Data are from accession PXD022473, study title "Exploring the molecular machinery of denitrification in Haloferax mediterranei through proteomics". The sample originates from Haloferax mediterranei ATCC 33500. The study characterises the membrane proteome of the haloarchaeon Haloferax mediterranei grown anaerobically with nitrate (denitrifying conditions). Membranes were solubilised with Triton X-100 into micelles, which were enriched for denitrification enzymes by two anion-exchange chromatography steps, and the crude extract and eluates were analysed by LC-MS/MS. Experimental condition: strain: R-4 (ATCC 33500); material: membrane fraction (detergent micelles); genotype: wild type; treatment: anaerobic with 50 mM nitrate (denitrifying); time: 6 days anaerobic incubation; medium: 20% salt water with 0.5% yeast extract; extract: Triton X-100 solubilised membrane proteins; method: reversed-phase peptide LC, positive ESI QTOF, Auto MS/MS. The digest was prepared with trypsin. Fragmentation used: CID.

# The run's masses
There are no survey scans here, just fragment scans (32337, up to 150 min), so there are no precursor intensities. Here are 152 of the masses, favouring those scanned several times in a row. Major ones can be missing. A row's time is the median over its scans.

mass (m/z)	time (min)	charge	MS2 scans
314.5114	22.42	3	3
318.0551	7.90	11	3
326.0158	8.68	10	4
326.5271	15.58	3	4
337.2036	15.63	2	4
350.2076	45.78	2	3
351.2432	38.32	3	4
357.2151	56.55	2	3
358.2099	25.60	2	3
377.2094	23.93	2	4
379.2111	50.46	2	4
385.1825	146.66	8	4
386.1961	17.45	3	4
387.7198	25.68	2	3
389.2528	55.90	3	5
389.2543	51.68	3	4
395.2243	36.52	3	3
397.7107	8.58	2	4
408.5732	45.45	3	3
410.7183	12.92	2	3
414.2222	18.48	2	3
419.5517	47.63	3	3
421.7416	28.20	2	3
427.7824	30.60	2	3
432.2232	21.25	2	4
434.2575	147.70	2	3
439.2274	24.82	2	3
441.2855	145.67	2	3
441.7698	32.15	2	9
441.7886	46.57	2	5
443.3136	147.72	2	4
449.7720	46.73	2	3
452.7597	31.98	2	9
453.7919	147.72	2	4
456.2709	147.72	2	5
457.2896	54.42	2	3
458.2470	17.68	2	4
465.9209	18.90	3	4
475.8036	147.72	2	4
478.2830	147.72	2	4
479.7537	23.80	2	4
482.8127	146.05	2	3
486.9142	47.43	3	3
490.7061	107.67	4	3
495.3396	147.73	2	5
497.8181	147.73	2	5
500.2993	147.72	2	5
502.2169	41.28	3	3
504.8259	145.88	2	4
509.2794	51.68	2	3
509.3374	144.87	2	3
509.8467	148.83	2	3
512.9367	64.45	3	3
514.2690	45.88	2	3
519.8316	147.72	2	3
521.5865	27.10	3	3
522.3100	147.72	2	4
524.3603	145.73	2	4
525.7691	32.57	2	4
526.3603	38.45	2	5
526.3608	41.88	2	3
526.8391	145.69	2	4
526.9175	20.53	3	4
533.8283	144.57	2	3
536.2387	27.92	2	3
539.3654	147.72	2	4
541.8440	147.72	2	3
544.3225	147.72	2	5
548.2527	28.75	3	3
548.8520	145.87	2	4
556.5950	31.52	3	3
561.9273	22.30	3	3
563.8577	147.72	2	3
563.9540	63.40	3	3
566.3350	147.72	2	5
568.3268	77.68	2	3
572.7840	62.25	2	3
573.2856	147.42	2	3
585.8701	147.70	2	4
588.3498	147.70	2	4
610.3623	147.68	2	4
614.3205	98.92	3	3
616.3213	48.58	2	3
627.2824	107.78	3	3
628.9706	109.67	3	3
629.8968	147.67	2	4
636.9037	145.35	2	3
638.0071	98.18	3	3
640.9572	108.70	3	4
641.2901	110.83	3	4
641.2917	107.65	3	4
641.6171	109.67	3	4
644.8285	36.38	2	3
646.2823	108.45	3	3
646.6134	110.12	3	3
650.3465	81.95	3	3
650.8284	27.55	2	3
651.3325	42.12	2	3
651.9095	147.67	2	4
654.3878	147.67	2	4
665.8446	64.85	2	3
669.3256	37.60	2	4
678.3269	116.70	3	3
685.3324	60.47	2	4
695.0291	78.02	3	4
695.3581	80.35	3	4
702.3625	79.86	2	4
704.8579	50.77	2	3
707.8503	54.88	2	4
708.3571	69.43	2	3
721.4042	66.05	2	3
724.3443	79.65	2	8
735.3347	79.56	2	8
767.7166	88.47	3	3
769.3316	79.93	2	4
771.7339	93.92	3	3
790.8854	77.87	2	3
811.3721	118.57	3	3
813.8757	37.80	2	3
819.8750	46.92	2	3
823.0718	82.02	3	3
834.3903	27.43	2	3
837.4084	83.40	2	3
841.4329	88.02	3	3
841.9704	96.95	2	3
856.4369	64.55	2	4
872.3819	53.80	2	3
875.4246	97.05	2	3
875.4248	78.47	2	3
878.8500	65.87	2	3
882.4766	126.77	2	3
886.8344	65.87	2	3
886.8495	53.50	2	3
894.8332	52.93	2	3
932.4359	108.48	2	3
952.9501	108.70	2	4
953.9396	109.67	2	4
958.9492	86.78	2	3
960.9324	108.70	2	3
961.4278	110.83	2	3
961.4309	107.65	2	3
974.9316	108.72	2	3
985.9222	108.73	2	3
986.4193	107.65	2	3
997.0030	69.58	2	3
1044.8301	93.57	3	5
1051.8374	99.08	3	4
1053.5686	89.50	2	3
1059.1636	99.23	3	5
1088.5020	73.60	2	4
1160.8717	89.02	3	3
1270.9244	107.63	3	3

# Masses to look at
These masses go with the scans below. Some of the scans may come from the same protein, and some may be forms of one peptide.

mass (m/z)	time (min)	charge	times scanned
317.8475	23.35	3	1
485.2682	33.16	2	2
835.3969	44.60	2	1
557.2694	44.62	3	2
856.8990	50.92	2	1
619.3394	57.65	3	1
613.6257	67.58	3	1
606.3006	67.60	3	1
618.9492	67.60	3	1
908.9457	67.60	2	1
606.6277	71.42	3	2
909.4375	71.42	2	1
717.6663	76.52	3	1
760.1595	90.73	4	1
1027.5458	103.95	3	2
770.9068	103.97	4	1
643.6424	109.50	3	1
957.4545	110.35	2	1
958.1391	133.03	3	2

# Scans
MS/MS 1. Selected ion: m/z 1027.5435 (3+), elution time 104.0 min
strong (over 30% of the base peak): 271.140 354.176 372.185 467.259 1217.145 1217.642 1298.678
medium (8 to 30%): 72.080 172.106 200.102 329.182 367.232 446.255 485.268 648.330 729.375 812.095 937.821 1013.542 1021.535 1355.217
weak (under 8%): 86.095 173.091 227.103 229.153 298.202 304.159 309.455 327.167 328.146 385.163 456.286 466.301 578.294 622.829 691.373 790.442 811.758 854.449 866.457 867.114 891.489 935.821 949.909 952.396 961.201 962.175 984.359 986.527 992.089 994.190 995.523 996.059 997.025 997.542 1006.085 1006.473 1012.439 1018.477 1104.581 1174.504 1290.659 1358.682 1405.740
Possible sequences: {"(carb)-GVATLYPETIHIVTLADTGVEKPADLEGK": 0.40, "anything else": 0.60}
Peak identities:
immonium V	72.080
immonium L/I	86.095
a2	172.106
internal AT	173.091
b2	200.102
internal PE	227.103
b3	271.140
internal PET	328.146
b4-H2O	354.176
b4	372.185
y4	446.255
b5-H2O	467.259
b5	485.268
internal PETIH	578.294
b6	648.330
internal PETIHI	691.373
y7	729.375
y9	986.527
y28³⁺	994.190
y19²⁺	997.025
precursor-H2O³⁺	1021.535
y23²⁺	1217.145
y23²⁺ M+1	1217.642
y24²⁺	1298.678
y25²⁺	1355.217
y13	1358.682
y26²⁺	1405.740

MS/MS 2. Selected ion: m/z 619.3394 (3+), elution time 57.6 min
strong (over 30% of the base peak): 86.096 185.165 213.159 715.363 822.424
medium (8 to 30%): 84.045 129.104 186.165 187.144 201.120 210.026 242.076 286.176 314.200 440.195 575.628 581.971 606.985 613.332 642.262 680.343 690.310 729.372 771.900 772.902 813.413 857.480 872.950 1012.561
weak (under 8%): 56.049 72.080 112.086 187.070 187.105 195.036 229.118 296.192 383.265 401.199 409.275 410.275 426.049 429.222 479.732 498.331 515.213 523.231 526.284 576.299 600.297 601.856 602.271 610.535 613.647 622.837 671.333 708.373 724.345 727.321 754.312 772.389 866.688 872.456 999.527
Possible sequences: {"IVTLADTGVEKPADLEGK": 0.90}
Peak identities:
immonium V	72.080
immonium E-H2O	84.045
immonium L/I	86.096
y1-H2O	129.104
a2	185.165
internal AD	187.070
y2-NH3	187.105
b2	213.159
internal VE	229.118
internal TLA	286.176
b3-H2O	296.192
internal TLAD	401.199
b4-H2O	409.275
b5	498.331
precursor-H2O³⁺	613.332
y13-NH3²⁺	671.333
y14²⁺	715.363
y7	729.372
y15²⁺	771.900
y16-H2O²⁺	813.413
y16²⁺	822.424
y8	857.480
b10	999.527

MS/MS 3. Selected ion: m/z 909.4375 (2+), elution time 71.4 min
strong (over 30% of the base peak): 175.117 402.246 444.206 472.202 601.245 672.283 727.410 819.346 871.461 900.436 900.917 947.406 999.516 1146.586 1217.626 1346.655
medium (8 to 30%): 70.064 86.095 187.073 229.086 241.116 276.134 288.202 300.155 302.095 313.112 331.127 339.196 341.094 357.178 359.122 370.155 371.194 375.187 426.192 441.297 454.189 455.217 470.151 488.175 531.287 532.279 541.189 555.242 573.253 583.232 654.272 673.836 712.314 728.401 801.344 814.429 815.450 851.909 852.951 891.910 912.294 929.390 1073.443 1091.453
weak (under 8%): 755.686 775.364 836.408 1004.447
Possible sequences: {"N(deam)GEGIEAFQGSPVENLR": 0.99}
Peak identities:
immonium P	70.064
immonium L/I	86.095
y1	175.117
internal FQ	276.134
y2	288.202
internal EGI	300.155
b3	302.095
internal ENL	357.178
b4	359.122
internal GIEA	371.194
y3	402.246
a5	444.206
b5-H2O	454.189
b5	472.202
y4	531.287
a6	573.253
b6-H2O	583.232
b6	601.245
b7-H2O	654.272
b7	672.283
y12²⁺	673.836
y6	727.410
b8-H2O	801.344
y7	814.429
b8	819.346
y16²⁺	851.909
y8	871.461
precursor-H2O²⁺	900.436
precursor-NH3²⁺	900.917
b9-H2O	929.390
b9	947.406
y9	999.516
b10	1004.447
b11-H2O	1073.443
b11	1091.453
y10	1146.586
y11	1217.626
y12	1346.655

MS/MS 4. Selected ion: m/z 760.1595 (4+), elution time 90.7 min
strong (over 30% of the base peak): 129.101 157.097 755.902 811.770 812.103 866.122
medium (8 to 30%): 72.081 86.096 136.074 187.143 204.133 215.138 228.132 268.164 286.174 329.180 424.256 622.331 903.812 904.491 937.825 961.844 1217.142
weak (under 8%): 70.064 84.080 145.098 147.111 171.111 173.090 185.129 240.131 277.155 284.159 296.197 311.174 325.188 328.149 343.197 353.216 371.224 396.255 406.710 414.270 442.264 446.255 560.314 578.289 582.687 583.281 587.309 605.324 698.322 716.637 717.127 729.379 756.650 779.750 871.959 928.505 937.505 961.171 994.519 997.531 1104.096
Possible sequences: {"GVATLYPETIHIVTLADTGVEKPADLEGK": 0.90}
Peak identities:
immonium P	70.064
immonium V	72.081
immonium K-NH3	84.080
immonium L/I	86.096
a2	129.101
immonium Y	136.074
internal AT-CO	145.098
y1	147.111
b2	157.097
internal VA	171.111
internal AT	173.090
internal LA	185.129
internal TL-CO	187.143
y2	204.133
internal TL	215.138
b3	228.132
internal ATL-H2O	268.164
internal LY	277.155
internal ATL	286.174
b4-H2O	311.174
internal PET	328.149
b4	329.180
a5	414.270
b5-H2O	424.256
b5	442.264
y4	446.255
internal PETIH	578.289
b6-H2O	587.309
b6	605.324
y12²⁺	622.331
y7	729.379
precursor-NH3⁴⁺	755.902
y23³⁺	811.770
y23³⁺ M+1	812.103
y24³⁺	866.122
y17²⁺	871.959
y25³⁺	903.812
y18²⁺	928.505
y26³⁺	937.505
y27³⁺	961.171
y21²⁺	1104.096
y23²⁺	1217.142

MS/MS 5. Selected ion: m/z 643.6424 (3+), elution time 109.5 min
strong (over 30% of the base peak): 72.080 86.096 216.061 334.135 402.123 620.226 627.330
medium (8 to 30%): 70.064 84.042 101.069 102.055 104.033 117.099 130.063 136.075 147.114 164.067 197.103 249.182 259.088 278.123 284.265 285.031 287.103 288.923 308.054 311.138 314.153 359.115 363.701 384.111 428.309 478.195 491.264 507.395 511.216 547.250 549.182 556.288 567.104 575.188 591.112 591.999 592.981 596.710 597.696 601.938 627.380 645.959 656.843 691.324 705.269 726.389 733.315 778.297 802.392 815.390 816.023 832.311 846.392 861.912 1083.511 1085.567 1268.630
Possible sequences: {"(carb)-GDADFALIQNDVAYFAR": 0.90}
Peak identities:
immonium V	72.080
immonium L/I	86.096
immonium Y	136.075
b2	216.061
b3	287.103
y6²⁺	363.701
b4-H2O	384.111
b4	402.123
y4	556.288
b6	620.226
y5	627.330
y6	726.389
b7	733.315
b8	846.392
y9	1083.511

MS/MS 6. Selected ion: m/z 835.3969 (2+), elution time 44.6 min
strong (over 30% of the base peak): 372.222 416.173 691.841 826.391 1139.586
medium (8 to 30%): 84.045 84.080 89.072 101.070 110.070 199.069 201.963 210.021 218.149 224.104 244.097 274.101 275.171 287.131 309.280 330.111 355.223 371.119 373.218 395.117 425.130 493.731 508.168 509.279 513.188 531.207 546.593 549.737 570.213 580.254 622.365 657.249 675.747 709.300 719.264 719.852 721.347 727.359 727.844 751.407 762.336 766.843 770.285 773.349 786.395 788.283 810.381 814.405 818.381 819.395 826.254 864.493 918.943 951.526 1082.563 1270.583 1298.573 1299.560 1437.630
Possible sequences: {"ESAQDGMSIELHPGAK": 0.99}
Peak identities:
immonium E-H2O	84.045
immonium K-NH3	84.080
immonium Q	101.070
immonium H	110.070
b2-H2O	199.069
y2	218.149
y3	275.171
y4	372.222
b4	416.173
y5	509.279
b5-H2O	513.188
b5	531.207
b6-H2O	570.213
y6	622.365
y13²⁺	691.841
b7	719.264
y14²⁺	727.359
y7	751.407
b15²⁺	762.336
b8-H2O	788.283
precursor-H2O²⁺	826.391
y8	864.493
y9	951.526
y10	1082.563
y11	1139.586
b12	1298.573

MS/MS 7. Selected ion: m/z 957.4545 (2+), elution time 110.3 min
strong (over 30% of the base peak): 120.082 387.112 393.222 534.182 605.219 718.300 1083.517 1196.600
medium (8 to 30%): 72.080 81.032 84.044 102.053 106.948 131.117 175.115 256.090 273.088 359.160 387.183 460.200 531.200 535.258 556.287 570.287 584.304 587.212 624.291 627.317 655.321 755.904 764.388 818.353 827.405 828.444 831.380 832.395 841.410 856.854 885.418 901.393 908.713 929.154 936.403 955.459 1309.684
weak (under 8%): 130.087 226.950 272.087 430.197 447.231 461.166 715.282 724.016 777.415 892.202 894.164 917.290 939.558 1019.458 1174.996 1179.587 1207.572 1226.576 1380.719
Relative to scan 5, this peptide measures about 15.01 Da lighter. Shared peaks include that scan's y4, y5 and y9. Moved by the same mass: that scan's b3 to 272.087, b4 to 387.112, b6 to 605.219, b7 to 718.300, b8 to 831.380.
Possible sequences: {"(fo)-GDADFALIQNDVAYFAR": 0.90}
Peak identities:
immonium V	72.080
immonium Q-NH3	84.044
immonium F	120.082
y1	175.115
b3	272.087
b4	387.112
y3	393.222
b5	534.182
y4	556.287
b6-H2O	587.212
b6	605.219
y5	627.317
b7	718.300
y13²⁺	764.388
b8	831.380
y7	841.410
y8	955.459
y9	1083.517
y10-NH3	1179.587
y10	1196.600
y11	1309.684
y12	1380.719

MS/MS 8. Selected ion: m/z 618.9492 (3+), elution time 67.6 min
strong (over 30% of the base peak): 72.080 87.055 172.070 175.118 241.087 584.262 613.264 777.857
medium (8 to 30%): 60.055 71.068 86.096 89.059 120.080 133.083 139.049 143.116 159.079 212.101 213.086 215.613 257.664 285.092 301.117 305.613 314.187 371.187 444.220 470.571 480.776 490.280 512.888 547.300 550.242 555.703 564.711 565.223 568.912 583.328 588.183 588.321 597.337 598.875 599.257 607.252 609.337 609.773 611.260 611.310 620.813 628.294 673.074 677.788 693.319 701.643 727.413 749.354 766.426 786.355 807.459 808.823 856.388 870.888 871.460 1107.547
Possible sequences: {"NGEGIEAFQGSPVENLR with a calcium ion in place of two protons (+37.947 Da); the site is not settled": 0.30, "anything else": 0.70}
Peak identities:
immonium V	72.080
immonium L/I	86.096
a1	87.055
immonium F	120.080
b2	172.070
y1	175.118
b3	301.117
precursor-NH3³⁺	613.264
y6	727.413
y13²⁺	749.354
y14²⁺	777.857
y16²⁺	870.888
y8	871.460

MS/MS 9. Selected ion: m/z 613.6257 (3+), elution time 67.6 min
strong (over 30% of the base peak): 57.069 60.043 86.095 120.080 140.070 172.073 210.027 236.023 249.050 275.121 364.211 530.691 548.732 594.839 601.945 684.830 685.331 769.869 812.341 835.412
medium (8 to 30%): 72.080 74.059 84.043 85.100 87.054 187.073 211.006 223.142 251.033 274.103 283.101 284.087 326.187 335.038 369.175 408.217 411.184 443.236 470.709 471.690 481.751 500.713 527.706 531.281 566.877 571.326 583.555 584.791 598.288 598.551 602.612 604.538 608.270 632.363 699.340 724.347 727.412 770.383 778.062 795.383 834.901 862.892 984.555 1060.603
Possible sequences: unknown

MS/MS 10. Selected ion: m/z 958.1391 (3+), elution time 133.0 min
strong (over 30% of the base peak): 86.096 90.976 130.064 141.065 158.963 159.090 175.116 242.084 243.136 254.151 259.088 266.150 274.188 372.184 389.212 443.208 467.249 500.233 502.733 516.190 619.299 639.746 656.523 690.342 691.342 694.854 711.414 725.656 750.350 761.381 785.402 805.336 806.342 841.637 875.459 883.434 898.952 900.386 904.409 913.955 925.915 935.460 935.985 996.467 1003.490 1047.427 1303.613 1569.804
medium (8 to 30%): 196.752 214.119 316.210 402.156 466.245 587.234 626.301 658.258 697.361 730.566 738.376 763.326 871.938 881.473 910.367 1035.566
Possible sequences: {"N(deam)GDIDAAFVVGGWPVGAIEELAATEDVR": 0.85, "anything else": 0.15}
Peak identities:
immonium L/I	86.096
immonium W	159.090
y1	175.116
internal VGG	214.119
internal PVG	254.151
y2	274.188
y3-NH3	372.184
y3	389.212
b5	516.190
b6	587.234
y5	619.299
b7	658.258
y6	690.342
y7	761.381
y15²⁺	785.402
b8	805.336
b8 M+1	806.342
b9	904.409
y18²⁺	935.460
b10	1003.490
b13	1303.613
y15	1569.804

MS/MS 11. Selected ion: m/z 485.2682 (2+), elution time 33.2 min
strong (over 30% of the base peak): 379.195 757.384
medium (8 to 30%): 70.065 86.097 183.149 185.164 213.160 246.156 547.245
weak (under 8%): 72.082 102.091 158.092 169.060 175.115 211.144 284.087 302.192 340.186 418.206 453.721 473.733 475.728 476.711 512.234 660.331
Possible sequences: {"IVPIEGDAR": 0.90}
Peak identities:
immonium P	70.065
immonium V	72.082
immonium L/I	86.097
y1-NH3	158.092
internal PI-CO	183.149
a2	185.164
internal PI	211.144
b2	213.160
y2	246.156
internal PIE	340.186
y7²⁺	379.195
y4	418.206
internal PIEGD	512.234
y5	547.245
y6	660.331
y7	757.384

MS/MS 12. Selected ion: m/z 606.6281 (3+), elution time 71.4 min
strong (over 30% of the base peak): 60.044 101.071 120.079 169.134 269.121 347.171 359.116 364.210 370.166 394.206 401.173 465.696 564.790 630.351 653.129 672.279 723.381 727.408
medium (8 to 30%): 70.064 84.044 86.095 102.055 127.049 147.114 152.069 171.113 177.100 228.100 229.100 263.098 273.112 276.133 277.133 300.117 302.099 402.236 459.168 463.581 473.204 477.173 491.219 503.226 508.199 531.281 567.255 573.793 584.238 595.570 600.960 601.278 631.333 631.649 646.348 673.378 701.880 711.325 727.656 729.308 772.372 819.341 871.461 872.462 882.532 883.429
The same neutral mass as scan 3, at another charge and at about the same time. Recurring here: scan 3's b3, b4, b7, b8, y3, y4, y6 and y8.
Possible sequences: {"N(deam)GEGIEAFQGSPVENLR": 0.98}
Peak identities:
immonium S	60.044
immonium P	70.064
immonium E-H2O	84.044
immonium L/I	86.095
immonium Q	101.071
immonium E	102.055
immonium F	120.079
b3	302.099
internal AFQ	347.171
b4	359.116
y6²⁺	364.210
internal QGSP	370.166
y3	402.236
y4	531.281
y10-H2O²⁺	564.790
y10²⁺	573.793
precursor-NH3³⁺	600.960
y5	630.351
b7	672.279
y6	727.408
b8	819.341
y8	871.461

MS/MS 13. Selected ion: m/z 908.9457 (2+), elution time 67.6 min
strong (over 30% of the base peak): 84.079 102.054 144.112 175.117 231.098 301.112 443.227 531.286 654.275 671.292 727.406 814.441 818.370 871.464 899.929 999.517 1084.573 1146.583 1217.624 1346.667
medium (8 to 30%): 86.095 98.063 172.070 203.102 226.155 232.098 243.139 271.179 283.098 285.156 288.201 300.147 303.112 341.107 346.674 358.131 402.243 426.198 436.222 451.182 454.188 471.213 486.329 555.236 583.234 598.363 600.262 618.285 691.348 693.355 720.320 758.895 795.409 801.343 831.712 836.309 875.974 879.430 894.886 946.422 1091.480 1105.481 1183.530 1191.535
Against scan 3, the neutral mass is about 0.98 Da lighter. The peaks in common include scan 3's y4, y6, y7, y8, y9, y10, y11 and y12. Shifted by that mass: scan 3's b3 to 301.112, b4 to 358.131, b5 to 471.213, b6 to 600.262, b7 to 671.292.
Possible sequences: {"NGEGIEAFQGSPVENLR": 0.99}
Peak identities:
immonium L/I	86.095
immonium E	102.054
b2	172.070
y1	175.117
y2-NH3	271.179
b3-H2O	283.098
y2	288.201
b3	301.112
b4-NH3	341.107
b4	358.131
y3	402.243
b5-NH3	454.188
b5	471.213
y4	531.286
b6-NH3	583.234
b6	600.262
b7-NH3	654.275
b7	671.292
y6	727.406
y14²⁺	758.895
b8-NH3	801.343
y7	814.441
b8	818.370
y8	871.464
precursor-H2O²⁺	899.929
b9	946.422
y9	999.517
y10	1146.583
y11	1217.624
y12	1346.667

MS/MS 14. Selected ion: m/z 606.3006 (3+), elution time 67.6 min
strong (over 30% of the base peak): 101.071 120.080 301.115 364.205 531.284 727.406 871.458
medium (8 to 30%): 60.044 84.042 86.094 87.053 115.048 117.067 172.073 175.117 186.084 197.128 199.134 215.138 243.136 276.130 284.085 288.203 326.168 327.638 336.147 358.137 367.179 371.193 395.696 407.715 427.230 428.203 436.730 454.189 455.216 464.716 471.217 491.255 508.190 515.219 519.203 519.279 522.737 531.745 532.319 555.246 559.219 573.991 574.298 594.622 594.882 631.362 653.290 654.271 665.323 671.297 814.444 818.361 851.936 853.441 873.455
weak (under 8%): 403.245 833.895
The same neutral mass as scan 13, in a different charge state and at about the same time. Shared peaks include scan 13's b7, b8, y1, y2, y4, y6, y7 and y8.
Possible sequences: {"NGEGIEAFQGSPVENLR": 0.99}
Peak identities:
immonium S	60.044
immonium L/I	86.094
immonium Q	101.071
immonium F	120.080
b2	172.073
y1	175.117
internal PV	197.128
b3-NH3	284.085
y2	288.203
b3	301.115
internal PVE	326.168
b4	358.137
y6²⁺	364.205
internal GIEA	371.193
y8-H2O²⁺	427.230
b5-NH3	454.189
b5	471.217
y9-H2O²⁺	491.255
y4	531.284
b7-H2O	653.290
b7-NH3	654.271
y12-NH3²⁺	665.323
b7	671.297
y6	727.406
y7	814.444
b8	818.361
y16²⁺	851.936
y8-H2O	853.441
y8	871.458

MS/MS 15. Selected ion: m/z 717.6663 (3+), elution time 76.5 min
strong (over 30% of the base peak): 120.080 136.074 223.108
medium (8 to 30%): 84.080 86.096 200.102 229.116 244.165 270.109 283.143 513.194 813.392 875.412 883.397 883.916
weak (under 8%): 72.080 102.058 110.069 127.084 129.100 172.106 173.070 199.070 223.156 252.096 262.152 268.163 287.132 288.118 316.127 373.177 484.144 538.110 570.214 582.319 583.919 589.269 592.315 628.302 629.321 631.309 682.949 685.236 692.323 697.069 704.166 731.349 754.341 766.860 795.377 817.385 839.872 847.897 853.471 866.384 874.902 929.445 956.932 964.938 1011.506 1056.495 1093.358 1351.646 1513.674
Possible sequences: {"ESAQDGMSIELHPGAK(carb)AYFG": 0.40, "anything else": 0.60}
Peak identities:
immonium L/I	86.096
immonium H	110.069
immonium F	120.080
immonium Y	136.074
internal AQ-CO	172.106
b2-H2O	199.070
internal AQ	200.102
y2	223.108
b3-H2O	270.109
internal SAQ	287.132
b3	288.118
b5-H2O	513.194
b6-H2O	570.214
y5	628.302
b16²⁺	847.897
b17-NH3²⁺	874.902
b17²⁺	883.397
b18²⁺	964.938

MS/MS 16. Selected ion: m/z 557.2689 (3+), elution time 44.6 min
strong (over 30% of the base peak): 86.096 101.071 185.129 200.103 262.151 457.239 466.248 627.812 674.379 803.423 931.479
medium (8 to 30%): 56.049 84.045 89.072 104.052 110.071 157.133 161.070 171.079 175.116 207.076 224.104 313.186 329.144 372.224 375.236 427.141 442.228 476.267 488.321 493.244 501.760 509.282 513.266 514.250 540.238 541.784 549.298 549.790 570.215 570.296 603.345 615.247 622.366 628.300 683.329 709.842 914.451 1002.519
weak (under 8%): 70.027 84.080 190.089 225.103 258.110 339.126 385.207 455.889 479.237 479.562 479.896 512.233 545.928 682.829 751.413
The same neutral mass as scan 6, at another charge and at about the same time. Shared peaks include that scan's y4, y5, y6 and y7.
Possible sequences: {"ESAQDGMSIELHPGAK": 0.99}
Peak identities:
immonium E-H2O	84.045
immonium K-NH3	84.080
immonium L/I	86.096
immonium Q	101.071
immonium M	104.052
immonium H	110.071
y4	372.224
y9²⁺	476.267
y5	509.282
y15³⁺	514.250
y10²⁺	541.784
b6-H2O	570.215
y11²⁺	570.296
y6	622.366
y12²⁺	627.812
y13-H2O²⁺	682.829
y13-NH3²⁺	683.329
y7	751.413

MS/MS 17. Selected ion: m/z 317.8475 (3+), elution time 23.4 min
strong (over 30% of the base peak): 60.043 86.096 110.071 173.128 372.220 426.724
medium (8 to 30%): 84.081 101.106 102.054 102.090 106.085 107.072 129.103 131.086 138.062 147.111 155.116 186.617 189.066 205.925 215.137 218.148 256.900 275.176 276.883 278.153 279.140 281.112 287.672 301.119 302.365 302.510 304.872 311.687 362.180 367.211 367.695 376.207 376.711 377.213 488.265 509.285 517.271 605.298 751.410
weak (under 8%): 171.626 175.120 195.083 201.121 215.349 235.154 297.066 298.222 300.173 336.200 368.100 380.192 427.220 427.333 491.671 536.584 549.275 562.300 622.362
Relative to scan 6, the neutral mass is about 718.26 Da lighter. Shared peaks include that scan's y2, y3, y4, y5, y6 and y7.
Possible sequences: {"SIELHPGAK": 0.99}
Peak identities:
immonium K-NH3	84.081
immonium L/I	86.096
immonium K	101.106
immonium E	102.054
immonium H	110.071
y1-H2O	129.103
y1	147.111
a2	173.128
y4²⁺	186.617
b2	201.121
y2	218.148
y3	275.176
y6²⁺	311.687
internal ELH-H2O	362.180
b7²⁺	367.695
y4	372.220
y7²⁺	376.207
internal ELH	380.192
y5	509.285
b5-H2O	562.300
y6	622.362
y7	751.410

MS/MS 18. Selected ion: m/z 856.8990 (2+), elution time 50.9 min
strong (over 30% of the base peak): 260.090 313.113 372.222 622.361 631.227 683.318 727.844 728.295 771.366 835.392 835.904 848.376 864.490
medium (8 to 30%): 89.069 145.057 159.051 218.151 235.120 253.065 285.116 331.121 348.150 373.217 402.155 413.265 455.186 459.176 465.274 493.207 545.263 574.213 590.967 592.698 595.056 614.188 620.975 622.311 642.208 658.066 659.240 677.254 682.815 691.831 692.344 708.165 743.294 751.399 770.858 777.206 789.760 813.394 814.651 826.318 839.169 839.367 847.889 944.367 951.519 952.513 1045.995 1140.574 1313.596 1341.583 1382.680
Relative to scan 16, the neutral mass is about 43.00 Da heavier. Shared peaks include scan 16's y4, y6 and y7.
Possible sequences: {"(carb)-ESAQDGMSIELHPGAK": 0.90}
Peak identities:
a1	145.057
y2	218.151
b2	260.090
b3-H2O	313.113
b3	331.121
y4	372.222
b4	459.176
b5	574.213
y6	622.361
b6	631.227
y13-NH3²⁺	683.318
y13²⁺	691.831
y7	751.399
y15²⁺	770.858
y15²⁺ M+1	771.366
precursor-H2O²⁺	847.889
precursor-NH3²⁺	848.376
y8	864.490
b9-H2O	944.367
y9	951.519
b12	1341.583
y13	1382.680

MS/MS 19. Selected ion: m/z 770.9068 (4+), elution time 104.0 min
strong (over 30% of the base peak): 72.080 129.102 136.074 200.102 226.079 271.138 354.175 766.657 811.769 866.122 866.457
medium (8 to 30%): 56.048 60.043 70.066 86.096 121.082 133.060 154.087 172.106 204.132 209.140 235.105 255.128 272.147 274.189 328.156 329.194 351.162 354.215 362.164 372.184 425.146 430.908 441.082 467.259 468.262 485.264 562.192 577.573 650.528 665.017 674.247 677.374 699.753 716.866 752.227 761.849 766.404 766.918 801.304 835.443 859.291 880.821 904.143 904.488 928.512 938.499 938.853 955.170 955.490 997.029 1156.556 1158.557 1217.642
Possible sequences: {"(carb)-GVATLYPETIHIVTLADTGVEKPADLEGK": 0.35, "anything else": 0.65}
Peak identities:
immonium P	70.066
immonium V	72.080
immonium L/I	86.096
y1-H2O	129.102
immonium Y	136.074
a2	172.106
b2	200.102
y2	204.132
b3	271.138
y5-H2O²⁺	272.147
b4-H2O	354.175
b4	372.184
b5-H2O	467.259
b5	485.264
y19³⁺	665.017
precursor-H2O⁴⁺	766.404
precursor-NH3⁴⁺	766.657
y23³⁺	811.769
y24³⁺	866.122
y24³⁺ M+1	866.457
y18²⁺	928.512
y19²⁺	997.029

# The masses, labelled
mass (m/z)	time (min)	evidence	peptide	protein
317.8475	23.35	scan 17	SIELHPGAK	imp
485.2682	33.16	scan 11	IVPIEGDAR	imp
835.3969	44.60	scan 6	ESAQDGMSIELHPGAK	imp
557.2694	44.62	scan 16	ESAQDGMSIELHPGAK	imp
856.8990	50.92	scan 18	(carb)-ESAQDGMSIELHPGAK	imp
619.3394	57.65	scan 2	IVTLADTGVEKPADLEGK	imp
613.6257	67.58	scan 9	unlabelled	-
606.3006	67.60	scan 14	NGEGIEAFQGSPVENLR	imp
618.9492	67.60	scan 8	NGEGIEAFQGSPVENLR, carrying a calcium ion in place of two protons (+37.947 Da) at an undetermined site (only a guess)	imp, if the peptide is right
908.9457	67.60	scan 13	NGEGIEAFQGSPVENLR	imp
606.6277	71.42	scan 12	N(deam)GEGIEAFQGSPVENLR	imp
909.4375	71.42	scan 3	N(deam)GEGIEAFQGSPVENLR	imp
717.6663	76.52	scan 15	ESAQDGMSIELHPGAK(carb)AYFG (only a guess)	imp, if the peptide is right
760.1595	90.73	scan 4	GVATLYPETIHIVTLADTGVEKPADLEGK	imp
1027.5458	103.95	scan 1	(carb)-GVATLYPETIHIVTLADTGVEKPADLEGK (only a guess)	imp, if the peptide is right
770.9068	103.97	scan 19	(carb)-GVATLYPETIHIVTLADTGVEKPADLEGK (only a guess)	imp, if the peptide is right
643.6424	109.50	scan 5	(carb)-GDADFALIQNDVAYFAR	imp
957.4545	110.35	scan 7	(fo)-GDADFALIQNDVAYFAR	imp
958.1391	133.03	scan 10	N(deam)GDIDAAFVVGGWPVGAIEELAATEDVR	imp

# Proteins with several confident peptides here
- Scans 2, 3, 4, 5, 6, 7, 10, 11, 12, 13, 14, 16, 17 and 18: 8 peptides of C4-dicarboxylate ABC transporter substrate-binding protein (imp, I3R8S8). These scans cover residues 106-168, 211-247 and 317-332 of its 336 residues. Scans 1, 8, 15 and 19 may belong here too.